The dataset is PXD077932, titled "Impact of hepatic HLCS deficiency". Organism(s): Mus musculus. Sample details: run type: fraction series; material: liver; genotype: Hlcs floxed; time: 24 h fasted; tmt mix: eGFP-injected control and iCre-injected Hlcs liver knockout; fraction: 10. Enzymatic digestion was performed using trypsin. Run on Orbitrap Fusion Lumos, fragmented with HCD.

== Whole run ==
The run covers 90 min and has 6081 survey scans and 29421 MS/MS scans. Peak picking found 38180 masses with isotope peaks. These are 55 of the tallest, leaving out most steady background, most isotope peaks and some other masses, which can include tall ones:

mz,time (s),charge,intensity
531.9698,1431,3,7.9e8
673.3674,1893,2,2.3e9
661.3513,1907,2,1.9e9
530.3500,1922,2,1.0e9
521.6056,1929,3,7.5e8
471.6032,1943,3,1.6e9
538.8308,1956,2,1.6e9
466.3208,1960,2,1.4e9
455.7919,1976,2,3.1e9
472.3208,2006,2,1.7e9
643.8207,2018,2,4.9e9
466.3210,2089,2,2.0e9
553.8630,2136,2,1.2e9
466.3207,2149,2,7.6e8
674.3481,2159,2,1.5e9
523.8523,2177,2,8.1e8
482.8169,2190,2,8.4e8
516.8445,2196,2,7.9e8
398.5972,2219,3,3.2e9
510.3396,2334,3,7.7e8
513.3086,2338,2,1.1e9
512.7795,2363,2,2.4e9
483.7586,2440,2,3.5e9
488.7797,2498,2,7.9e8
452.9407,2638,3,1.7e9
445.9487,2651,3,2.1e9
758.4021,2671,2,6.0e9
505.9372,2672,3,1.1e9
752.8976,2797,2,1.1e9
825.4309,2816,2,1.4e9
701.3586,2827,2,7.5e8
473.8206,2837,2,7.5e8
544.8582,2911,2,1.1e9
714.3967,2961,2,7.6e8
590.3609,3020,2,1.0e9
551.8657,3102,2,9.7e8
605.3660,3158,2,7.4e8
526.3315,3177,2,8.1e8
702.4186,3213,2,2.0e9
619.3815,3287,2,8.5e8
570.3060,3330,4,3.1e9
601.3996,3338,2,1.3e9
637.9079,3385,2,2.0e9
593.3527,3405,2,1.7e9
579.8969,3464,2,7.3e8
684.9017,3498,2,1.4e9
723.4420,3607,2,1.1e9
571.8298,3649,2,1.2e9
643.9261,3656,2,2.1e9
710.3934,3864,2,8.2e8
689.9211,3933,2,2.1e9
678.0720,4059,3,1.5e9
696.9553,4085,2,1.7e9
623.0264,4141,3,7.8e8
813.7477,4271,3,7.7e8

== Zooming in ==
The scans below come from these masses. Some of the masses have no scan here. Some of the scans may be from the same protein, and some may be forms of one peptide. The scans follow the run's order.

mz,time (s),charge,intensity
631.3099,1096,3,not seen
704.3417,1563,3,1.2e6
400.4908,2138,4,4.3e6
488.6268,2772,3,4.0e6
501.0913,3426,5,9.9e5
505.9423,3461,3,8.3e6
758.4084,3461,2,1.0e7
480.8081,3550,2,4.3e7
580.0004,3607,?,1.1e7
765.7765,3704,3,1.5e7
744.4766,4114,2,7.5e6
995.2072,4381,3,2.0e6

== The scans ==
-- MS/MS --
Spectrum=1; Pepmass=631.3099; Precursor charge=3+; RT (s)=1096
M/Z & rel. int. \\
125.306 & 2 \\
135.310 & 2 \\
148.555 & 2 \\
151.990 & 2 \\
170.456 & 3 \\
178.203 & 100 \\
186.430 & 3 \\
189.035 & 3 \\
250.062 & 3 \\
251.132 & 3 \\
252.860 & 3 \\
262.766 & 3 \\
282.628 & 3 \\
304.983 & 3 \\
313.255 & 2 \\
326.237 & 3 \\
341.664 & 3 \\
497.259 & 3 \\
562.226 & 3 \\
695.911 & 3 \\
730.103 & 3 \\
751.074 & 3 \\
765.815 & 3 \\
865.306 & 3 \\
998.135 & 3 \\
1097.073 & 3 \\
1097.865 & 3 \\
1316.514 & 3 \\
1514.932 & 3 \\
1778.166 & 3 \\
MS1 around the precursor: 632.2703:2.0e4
Ranked matches: none found

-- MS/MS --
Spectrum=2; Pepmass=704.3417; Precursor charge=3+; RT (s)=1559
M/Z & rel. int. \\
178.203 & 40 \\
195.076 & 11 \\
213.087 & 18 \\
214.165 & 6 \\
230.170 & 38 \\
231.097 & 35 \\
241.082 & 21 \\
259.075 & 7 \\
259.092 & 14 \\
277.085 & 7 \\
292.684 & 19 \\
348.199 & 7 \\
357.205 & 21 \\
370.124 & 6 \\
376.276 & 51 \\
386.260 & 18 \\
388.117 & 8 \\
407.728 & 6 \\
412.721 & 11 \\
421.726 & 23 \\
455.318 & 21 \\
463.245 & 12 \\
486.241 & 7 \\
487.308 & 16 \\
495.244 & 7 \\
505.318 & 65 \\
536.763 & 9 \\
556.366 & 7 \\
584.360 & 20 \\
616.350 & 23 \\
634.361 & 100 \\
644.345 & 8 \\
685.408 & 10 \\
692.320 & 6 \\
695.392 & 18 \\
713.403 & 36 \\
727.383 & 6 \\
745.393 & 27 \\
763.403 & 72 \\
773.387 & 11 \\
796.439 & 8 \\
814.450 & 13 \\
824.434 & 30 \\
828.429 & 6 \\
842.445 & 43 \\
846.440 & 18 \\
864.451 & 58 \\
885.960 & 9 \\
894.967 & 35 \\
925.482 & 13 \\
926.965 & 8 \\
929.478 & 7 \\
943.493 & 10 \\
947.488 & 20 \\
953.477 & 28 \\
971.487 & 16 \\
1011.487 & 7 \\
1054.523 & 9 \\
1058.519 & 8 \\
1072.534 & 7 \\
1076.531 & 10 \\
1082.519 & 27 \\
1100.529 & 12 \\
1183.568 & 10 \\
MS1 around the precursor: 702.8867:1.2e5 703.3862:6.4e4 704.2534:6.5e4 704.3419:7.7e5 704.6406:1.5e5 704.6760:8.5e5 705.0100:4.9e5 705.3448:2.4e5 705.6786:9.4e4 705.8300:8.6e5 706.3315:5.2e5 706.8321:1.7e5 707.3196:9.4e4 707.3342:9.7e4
Ranked matches:
1) EEPK(tmt)EEEM(ox)TEEEK(tmt) (near certain)
Source protein: Transcription elongation regulator 1 (Tcerg1, Q8CGF7)
Fragment matches:
230.170  intact tag
231.097  a2
241.082  b2-H2O
259.075  internal-EM(ox)-H2O
259.092  b2
277.085  internal-EM(ox)
348.199  b4-H2O^2
357.205  b4^2
376.276  y1
412.721  b5-H2O^2
421.726  b5^2
455.318  internal-PK(tmt)
487.308  y2-H2O
505.318  y2
584.360  internal-EPK(tmt)
616.350  y3-H2O
634.361  y3
685.408  a4
695.392  b4-H2O
713.403  b4
745.393  y4-H2O
763.403  y4
814.450  a5
824.434  b5-H2O
842.445  b5
846.440  y5-H2O
864.451  y5
894.967  y11-CH4SO^2
926.965  y11^2
943.493  a6
947.488  y6-CH4SO
953.477  b6-H2O
971.487  b6
1011.487  y6
1072.534  a7
1076.531  y7-CH4SO
1082.519  b7-H2O
1100.529  b7
1183.568  b8-CH4SO

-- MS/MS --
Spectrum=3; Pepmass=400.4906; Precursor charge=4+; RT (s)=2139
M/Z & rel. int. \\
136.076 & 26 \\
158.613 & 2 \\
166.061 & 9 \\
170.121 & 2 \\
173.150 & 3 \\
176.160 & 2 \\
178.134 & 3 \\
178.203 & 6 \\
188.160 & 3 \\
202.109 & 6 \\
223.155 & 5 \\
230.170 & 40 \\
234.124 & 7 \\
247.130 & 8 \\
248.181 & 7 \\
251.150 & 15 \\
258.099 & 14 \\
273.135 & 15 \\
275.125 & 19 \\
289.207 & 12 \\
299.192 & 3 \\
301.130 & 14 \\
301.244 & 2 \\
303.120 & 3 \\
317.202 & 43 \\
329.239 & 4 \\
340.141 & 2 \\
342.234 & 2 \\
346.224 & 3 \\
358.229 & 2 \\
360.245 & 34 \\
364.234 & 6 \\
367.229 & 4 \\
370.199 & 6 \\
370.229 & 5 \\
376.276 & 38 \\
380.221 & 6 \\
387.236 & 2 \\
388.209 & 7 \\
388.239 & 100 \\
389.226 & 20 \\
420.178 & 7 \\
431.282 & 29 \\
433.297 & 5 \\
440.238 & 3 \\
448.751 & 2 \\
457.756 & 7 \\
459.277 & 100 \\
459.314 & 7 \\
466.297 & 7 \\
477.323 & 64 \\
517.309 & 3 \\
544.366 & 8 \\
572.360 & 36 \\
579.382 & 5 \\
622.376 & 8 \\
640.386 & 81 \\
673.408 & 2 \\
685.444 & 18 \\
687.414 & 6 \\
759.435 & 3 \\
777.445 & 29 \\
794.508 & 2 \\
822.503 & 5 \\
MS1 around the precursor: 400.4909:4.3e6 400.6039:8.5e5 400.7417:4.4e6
Ranked matches:
1) (tmt)-SAALIHHYTK(tmt) (near certain)
Source protein: 4-hydroxy-2-oxoglutarate aldolase, mitochondrial (Hoga1, Q9DCU9)
Fragment matches:
136.076  imm. Y
223.155  internal-IH-CO
230.170  intact tag
247.130  internal-HH-CO
251.150  internal-IH
273.135  internal-HY-CO
275.125  internal-HH
289.207  a1
301.130  internal-HY
317.202  b1
360.245  a2
364.234  internal-LIH
370.229  b2-H2O
376.276  y1
380.221  y4-H2O^2
388.209  internal-IHH
388.239  b2
389.226  y4^2
431.282  a3
448.751  y5-H2O^2
457.756  y5^2
459.277  b3
459.314  y2-H2O
477.323  y2
544.366  a4
572.360  b4
622.376  y3-H2O
640.386  y3
685.444  b5
759.435  y4-H2O
777.445  y4
794.508  a6
822.503  b6

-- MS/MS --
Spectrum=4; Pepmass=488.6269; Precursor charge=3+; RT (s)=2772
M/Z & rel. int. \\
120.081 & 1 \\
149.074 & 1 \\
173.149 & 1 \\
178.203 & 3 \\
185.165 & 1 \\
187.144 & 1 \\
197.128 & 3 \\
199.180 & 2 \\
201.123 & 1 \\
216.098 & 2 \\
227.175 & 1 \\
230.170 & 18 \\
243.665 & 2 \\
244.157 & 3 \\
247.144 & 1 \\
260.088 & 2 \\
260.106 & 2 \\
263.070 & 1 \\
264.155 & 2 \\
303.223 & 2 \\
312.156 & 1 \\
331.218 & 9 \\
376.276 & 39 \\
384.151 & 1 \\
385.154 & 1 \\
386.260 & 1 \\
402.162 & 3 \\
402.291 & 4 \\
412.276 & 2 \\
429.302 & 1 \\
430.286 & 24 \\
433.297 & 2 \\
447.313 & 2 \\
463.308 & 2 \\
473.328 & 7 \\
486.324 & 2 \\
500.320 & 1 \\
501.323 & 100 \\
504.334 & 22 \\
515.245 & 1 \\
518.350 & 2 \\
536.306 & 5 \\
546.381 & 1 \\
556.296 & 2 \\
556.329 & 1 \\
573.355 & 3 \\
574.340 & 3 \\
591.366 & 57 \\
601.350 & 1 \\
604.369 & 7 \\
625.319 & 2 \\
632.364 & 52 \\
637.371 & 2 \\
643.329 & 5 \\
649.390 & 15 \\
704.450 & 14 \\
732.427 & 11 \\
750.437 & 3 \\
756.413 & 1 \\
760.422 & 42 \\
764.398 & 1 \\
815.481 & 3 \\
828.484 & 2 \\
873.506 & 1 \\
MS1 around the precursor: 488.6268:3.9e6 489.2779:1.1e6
Ranked matches:
1) (tmt)-TVAMQISQK(tmt) (near certain)
Source protein: Aldehyde dehydrogenase, cytosolic 1 (Aldh1a7, O35945)
Fragment matches:
201.123  internal-IS
216.098  internal-SQ
230.170  intact tag
244.157  y2-NH3^2
260.106  internal-MQ
303.223  a1
331.218  b1
376.276  y1
402.291  a2
412.276  b2-H2O
430.286  b2
473.328  a3
486.324  y2-H2O
501.323  b3
504.334  y2
573.355  y3-H2O
574.340  y3-NH3
591.366  y3
604.369  a4
632.364  b4
704.450  y4
732.427  a5
760.422  b5
815.481  y5-NH3
873.506  b6

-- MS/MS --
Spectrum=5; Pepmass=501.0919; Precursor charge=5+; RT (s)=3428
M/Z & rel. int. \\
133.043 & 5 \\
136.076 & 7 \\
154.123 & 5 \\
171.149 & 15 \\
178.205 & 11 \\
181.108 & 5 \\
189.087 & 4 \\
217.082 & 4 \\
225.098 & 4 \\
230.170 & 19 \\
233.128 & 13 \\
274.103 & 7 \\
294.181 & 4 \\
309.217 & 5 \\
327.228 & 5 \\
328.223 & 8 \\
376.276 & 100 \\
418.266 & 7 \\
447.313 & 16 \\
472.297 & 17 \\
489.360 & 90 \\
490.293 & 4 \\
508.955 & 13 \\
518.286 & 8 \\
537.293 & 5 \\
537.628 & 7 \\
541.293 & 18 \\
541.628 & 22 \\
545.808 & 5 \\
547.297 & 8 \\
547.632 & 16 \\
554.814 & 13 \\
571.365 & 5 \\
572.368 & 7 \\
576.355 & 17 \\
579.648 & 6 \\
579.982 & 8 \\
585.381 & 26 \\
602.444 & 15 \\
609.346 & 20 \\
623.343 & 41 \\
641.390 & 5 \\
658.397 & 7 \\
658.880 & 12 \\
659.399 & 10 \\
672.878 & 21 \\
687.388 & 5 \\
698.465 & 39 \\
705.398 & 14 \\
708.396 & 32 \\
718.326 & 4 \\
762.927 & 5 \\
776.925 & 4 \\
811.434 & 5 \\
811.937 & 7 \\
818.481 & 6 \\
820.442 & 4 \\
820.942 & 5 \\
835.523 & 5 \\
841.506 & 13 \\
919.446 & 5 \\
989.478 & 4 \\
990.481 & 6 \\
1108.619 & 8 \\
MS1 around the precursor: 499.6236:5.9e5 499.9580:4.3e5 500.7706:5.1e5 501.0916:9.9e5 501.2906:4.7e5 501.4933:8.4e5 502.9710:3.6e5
Ranked matches:
1) (tmt)-IEILHGSEHVAHSPYILK(tmt) (near certain)
Source protein: Protein O-glucosyltransferase 3 (Poglut3, G5E897)
Fragment matches:
136.076  imm. Y
189.087  internal-SE-CO
217.082  internal-SE
225.098  internal-HS
230.170  intact tag
274.103  internal-GSE
376.276  y1
418.266  b5^2
472.297  b2
489.360  y2
490.293  b7^2
518.286  b12^3
545.808  b8-H2O^2
547.297  b13^3
547.632  b13^3 iso1
554.814  b8^2
579.648  b14^3
579.982  b14^3 iso1
585.381  b3
602.444  y3
623.343  b9^2
672.878  b10^2
698.465  b4
708.396  b11^2
776.925  b12^2
811.434  b13-H2O^2
811.937  b13-H2O^2 iso1
820.442  b13^2
820.942  b13^2 iso1
835.523  b5
1108.619  b8

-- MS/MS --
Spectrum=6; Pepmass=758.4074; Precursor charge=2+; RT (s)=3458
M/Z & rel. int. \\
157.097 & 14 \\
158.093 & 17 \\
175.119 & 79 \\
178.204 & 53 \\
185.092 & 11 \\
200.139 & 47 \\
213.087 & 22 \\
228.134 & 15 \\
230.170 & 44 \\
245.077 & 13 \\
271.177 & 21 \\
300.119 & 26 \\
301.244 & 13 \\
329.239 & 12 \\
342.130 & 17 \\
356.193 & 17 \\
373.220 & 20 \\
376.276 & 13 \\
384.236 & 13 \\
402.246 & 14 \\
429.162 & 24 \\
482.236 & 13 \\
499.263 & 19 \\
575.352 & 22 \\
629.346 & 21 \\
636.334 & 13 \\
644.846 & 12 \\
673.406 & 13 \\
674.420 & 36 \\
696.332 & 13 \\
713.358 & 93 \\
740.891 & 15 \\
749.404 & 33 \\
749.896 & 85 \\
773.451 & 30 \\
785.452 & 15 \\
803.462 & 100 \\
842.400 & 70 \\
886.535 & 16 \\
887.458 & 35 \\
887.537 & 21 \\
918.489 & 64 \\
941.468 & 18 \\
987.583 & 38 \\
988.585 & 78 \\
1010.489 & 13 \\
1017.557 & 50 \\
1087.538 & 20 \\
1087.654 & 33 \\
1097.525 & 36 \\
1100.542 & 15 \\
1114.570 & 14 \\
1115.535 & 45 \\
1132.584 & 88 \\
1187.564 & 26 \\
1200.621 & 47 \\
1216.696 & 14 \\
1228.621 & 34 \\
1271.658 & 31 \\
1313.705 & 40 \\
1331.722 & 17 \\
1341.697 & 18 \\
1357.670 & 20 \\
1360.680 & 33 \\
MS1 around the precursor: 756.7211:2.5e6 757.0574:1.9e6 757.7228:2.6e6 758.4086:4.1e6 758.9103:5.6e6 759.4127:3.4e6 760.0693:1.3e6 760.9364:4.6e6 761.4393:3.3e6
Ranked matches:
1) NLRDVDEVSSLLR (near certain)
Source protein: T-complex protein 1 subunit theta (Cct8, P42932)
Fragment matches:
158.093  y1-NH3
175.119  y1
200.139  a2
228.134  b2
245.077  internal-DE
271.177  y2-NH3
384.236  b3
482.236  b4-NH3
499.263  b4
575.352  y5
636.334  y11-NH3^2
644.846  y11^2
674.420  y6
696.332  b6-NH3
713.358  b6
749.404  precursor-H2O^2
749.896  precursor-NH3^2
785.452  y7-H2O
803.462  y7
842.400  b7
918.489  y8
941.468  b8
1010.489  b9-H2O
1017.557  y9
1087.538  a10
1097.525  b10-H2O
1114.570  y10-H2O
1115.535  b10
1132.584  y10
1200.621  a11
1228.621  b11
1271.658  y11-NH3
1313.705  a12
1341.697  b12

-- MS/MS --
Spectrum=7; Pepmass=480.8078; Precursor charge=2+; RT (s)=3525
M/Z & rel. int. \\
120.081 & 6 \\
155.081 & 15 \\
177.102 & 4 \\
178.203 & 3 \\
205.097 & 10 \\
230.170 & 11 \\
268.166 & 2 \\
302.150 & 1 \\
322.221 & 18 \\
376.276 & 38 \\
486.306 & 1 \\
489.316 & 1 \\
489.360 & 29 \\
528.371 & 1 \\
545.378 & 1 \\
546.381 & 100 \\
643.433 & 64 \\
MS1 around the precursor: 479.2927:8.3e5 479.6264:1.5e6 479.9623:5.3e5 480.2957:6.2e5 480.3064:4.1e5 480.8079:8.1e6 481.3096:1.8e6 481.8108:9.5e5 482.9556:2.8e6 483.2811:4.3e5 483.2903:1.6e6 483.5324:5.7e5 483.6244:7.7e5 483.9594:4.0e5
Ranked matches:
1) FGIPGLK(tmt) (near certain)
Source protein: 4-hydroxy-2-oxoglutarate aldolase, mitochondrial (Hoga1, Q9DCU9)
Fragment matches:
120.081  imm. F
155.081  internal-PG
177.102  a2
205.097  b2
230.170  intact tag
268.166  internal-GIP
322.221  y4^2
376.276  y1
489.360  y2
528.371  y3-H2O
546.381  y3
643.433  y4

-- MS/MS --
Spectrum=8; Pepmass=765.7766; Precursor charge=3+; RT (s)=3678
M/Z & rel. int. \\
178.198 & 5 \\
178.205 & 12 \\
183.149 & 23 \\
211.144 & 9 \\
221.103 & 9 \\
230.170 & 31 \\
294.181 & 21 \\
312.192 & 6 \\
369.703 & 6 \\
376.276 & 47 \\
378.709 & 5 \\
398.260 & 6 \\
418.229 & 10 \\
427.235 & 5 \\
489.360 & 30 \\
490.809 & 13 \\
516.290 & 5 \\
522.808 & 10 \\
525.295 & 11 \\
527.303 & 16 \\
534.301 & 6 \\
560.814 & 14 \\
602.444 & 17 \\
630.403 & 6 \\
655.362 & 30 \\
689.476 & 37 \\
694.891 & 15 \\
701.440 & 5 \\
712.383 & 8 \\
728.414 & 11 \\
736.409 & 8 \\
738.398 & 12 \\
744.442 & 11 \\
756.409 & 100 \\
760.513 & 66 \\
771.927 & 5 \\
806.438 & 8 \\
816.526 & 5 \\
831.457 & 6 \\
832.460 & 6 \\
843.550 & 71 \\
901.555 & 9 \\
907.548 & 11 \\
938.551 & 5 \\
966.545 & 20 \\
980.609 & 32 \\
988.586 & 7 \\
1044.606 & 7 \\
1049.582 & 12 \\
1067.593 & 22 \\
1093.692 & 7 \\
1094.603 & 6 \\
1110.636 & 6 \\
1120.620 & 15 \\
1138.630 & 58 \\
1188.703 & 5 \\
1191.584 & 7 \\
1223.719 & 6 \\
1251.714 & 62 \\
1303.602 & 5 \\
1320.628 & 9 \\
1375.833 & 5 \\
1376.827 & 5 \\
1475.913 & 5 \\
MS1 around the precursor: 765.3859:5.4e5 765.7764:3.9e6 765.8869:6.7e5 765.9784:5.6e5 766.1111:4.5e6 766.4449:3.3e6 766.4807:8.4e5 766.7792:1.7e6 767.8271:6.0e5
Ranked matches:
1) (tmt)-PAEQTPLTALHM(ox)ASLIK(tmt) (near certain)
Source protein: Aldehyde dehydrogenase, cytosolic 1 (Aldh1a7, O35945)
Fragment matches:
183.149  internal-PL-CO
211.144  internal-PL
230.170  intact tag
294.181  internal-TPL-H2O
312.192  internal-TPL
376.276  y1
398.260  b2
489.360  y2
490.809  y7-CH4SO^2
522.808  y7^2
527.303  b3
602.444  y3
655.362  b4
689.476  y4
694.891  b11^2
728.414  a5
738.398  b5-H2O
744.442  precursor-CH4SO^3
756.409  b5
760.513  y5
843.550  y6-CH4SO
907.548  y6
938.551  a7
966.545  b7
980.609  y7-CH4SO
1044.606  y7
1049.582  b8-H2O
1067.593  b8
1093.692  y8-CH4SO
1110.636  a9
1120.620  b9-H2O
1138.630  b9
1223.719  a10
1251.714  b10
1475.913  y12-CH4SO

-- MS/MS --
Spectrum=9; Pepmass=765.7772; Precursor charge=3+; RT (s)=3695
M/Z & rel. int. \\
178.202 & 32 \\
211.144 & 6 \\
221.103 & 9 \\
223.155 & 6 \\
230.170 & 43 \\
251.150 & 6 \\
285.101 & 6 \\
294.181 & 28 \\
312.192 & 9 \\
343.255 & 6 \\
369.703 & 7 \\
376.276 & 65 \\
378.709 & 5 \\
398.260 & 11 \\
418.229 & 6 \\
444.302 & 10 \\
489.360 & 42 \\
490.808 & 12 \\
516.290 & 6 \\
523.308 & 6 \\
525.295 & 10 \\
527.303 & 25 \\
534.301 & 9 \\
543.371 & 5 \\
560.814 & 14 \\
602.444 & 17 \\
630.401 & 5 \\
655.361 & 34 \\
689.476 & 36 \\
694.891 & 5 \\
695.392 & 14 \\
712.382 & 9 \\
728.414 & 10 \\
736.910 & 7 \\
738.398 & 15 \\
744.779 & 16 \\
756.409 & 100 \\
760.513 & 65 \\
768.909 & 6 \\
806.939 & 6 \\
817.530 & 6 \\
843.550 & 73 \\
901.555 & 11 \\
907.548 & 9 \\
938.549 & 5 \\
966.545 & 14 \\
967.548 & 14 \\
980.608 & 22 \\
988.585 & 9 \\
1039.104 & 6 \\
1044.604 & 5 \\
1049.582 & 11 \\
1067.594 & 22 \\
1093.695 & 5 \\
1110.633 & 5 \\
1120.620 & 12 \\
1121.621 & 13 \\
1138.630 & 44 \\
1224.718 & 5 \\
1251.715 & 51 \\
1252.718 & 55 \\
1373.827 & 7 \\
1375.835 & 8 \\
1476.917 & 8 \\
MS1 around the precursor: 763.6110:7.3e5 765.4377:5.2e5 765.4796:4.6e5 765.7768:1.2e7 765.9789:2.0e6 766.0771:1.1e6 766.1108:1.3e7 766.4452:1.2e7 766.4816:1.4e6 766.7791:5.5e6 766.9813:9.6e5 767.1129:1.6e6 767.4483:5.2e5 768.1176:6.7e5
Same precursor as scan 8 and at about the same time. Shared peaks include scan 8's b11^2, y1, y2, y3, y4, y5, y6 and y7.
Ranked matches:
1) (tmt)-PAEQTPLTALHM(ox)ASLIK(tmt) (near certain)
Source protein: Aldehyde dehydrogenase, cytosolic 1 (Aldh1a7, O35945)
Fragment matches:
211.144  internal-PL
223.155  internal-LH-CO
230.170  intact tag
251.150  internal-LH
285.101  internal-HM(ox)
294.181  internal-TPL-H2O
312.192  internal-TPL
376.276  y1
398.260  b2
489.360  y2
527.303  b3
602.444  y3
655.361  b4
689.476  y4
694.891  b11^2
728.414  a5
738.398  b5-H2O
756.409  b5
760.513  y5
843.550  y6-CH4SO
907.548  y6
938.549  a7
966.545  b7
967.548  b7 iso1
980.608  y7-CH4SO
1044.604  y7
1049.582  b8-H2O
1067.594  b8
1093.695  y8-CH4SO
1110.633  a9
1120.620  b9-H2O
1121.621  b9-H2O iso1
1138.630  b9
1251.715  b10
1252.718  b10 iso1

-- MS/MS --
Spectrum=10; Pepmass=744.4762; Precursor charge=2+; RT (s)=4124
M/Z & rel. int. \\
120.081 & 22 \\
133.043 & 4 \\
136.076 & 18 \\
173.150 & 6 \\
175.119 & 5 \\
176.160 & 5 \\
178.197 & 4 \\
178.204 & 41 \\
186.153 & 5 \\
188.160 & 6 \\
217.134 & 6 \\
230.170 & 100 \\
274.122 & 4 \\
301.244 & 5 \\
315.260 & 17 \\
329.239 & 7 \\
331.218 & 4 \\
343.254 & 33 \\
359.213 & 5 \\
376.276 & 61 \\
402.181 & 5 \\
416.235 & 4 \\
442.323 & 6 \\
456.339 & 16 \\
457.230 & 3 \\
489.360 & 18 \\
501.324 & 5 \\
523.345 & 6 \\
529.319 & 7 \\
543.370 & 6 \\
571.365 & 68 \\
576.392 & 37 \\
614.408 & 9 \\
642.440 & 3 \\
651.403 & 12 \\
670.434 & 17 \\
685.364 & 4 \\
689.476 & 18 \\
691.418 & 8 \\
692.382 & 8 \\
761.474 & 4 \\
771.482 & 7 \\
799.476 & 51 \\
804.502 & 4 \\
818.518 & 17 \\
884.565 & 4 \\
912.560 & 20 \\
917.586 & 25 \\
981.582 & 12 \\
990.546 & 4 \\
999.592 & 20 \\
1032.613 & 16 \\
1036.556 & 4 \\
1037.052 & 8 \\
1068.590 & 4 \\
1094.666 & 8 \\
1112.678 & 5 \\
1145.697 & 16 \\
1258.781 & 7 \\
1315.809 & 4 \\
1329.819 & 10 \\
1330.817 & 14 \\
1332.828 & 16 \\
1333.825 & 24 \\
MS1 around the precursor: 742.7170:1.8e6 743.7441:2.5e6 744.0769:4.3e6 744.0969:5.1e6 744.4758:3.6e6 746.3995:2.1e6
Ranked matches:
1) (tmt)-LLDVEISIK(tmt) (near certain)
Source protein: Aldehyde dehydrogenase, cytosolic 1 (Aldh1a7, O35945)
Fragment matches:
230.170  intact tag
315.260  a1
343.254  b1
376.276  y1
456.339  b2
457.230  internal-LDVE
489.360  y2
543.370  a3
571.365  b3
576.392  y3
642.440  a4
670.434  b4
689.476  y4
771.482  a5
799.476  b5
818.518  y5
884.565  a6
912.560  b6
917.586  y6
981.582  b7-H2O
999.592  b7
1032.613  y7
1094.666  b8-H2O
1112.678  b8
1145.697  y8

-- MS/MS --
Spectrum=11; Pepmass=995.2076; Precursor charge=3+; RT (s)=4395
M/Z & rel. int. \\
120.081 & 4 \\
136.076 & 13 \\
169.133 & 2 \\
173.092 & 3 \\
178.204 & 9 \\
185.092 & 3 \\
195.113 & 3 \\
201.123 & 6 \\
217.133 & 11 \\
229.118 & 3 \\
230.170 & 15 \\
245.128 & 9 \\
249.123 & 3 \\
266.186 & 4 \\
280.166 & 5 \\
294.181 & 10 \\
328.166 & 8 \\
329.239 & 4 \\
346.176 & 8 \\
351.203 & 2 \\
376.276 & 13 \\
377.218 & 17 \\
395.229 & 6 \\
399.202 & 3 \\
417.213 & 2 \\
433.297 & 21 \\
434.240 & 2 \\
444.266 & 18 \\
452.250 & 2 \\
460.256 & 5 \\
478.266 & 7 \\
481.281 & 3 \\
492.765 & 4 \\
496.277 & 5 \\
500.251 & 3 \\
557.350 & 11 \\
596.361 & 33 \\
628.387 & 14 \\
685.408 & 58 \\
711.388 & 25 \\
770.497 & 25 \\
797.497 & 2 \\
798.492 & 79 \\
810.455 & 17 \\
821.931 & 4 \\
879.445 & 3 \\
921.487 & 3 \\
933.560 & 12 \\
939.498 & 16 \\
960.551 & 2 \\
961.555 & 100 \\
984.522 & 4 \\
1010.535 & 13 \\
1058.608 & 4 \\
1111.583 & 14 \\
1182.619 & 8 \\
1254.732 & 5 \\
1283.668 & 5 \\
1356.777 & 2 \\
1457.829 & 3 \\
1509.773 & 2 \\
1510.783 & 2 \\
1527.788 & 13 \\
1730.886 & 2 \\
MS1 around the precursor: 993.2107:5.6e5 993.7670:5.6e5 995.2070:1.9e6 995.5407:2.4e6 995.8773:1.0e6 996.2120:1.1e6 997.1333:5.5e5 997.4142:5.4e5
Ranked matches:
1) (tmt)-VDIAGIYPPVTTPFTATAEVDYGK(tmt) (near certain)
Source protein: 4-hydroxy-2-oxoglutarate aldolase, mitochondrial (Hoga1, Q9DCU9)
Fragment matches:
120.081  imm. F
136.076  imm. Y
173.092  internal-TA
195.113  internal-PP
201.123  internal-VT
217.133  internal-PF-CO
229.118  internal-DI
230.170  intact tag
245.128  internal-PF
249.123  internal-FT
294.181  internal-PPV
328.166  internal-TPF-H2O
329.239  b1
346.176  internal-TPF
376.276  y1
395.229  internal-PPVT
417.213  internal-PFTA
433.297  y2
444.266  b2
496.277  internal-PPVTT
557.350  b3
596.361  y3
628.387  b4
685.408  b5
711.388  y4
770.497  a6
798.492  b6
810.455  y5
921.487  y6-H2O
933.560  a7
939.498  y6
961.555  b7
1010.535  y7
1058.608  b8
1111.583  y8
1182.619  y9
1254.732  b10
1283.668  y10
1509.773  y12-H2O
1510.783  y12-H2O iso1
1527.788  y12

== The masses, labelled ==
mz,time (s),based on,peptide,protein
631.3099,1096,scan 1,not assigned,-
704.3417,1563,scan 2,EEPK(tmt)EEEM(ox)TEEEK(tmt),Tcerg1
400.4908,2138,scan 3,(tmt)-SAALIHHYTK(tmt),Hoga1
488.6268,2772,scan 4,(tmt)-TVAMQISQK(tmt),Aldh1a7
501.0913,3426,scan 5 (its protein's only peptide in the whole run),(tmt)-IEILHGSEHVAHSPYILK(tmt),Poglut3 (rests on one peptide)
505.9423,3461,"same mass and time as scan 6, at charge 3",NLRDVDEVSSLLR,Cct8
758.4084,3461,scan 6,NLRDVDEVSSLLR,Cct8
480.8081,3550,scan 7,FGIPGLK(tmt),Hoga1
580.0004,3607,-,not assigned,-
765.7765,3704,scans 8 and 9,(tmt)-PAEQTPLTALHM(ox)ASLIK(tmt),Aldh1a7
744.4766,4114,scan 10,(tmt)-LLDVEISIK(tmt),Aldh1a7
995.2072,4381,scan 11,(tmt)-VDIAGIYPPVTTPFTATAEVDYGK(tmt),Hoga1

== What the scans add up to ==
- Scans 3, 7 and 11: 3 peptides of 4-hydroxy-2-oxoglutarate aldolase, mitochondrial (Hoga1, Q9DCU9). These scans cover residues 27-50, 141-150 and 277-283 of its 321 residues.
- Scans 4, 8, 9 and 10: 3 peptides of Aldehyde dehydrogenase, cytosolic 1 (Aldh1a7, O35945). These scans cover residues 120-128, 194-210 and 491-499 of its 501 residues.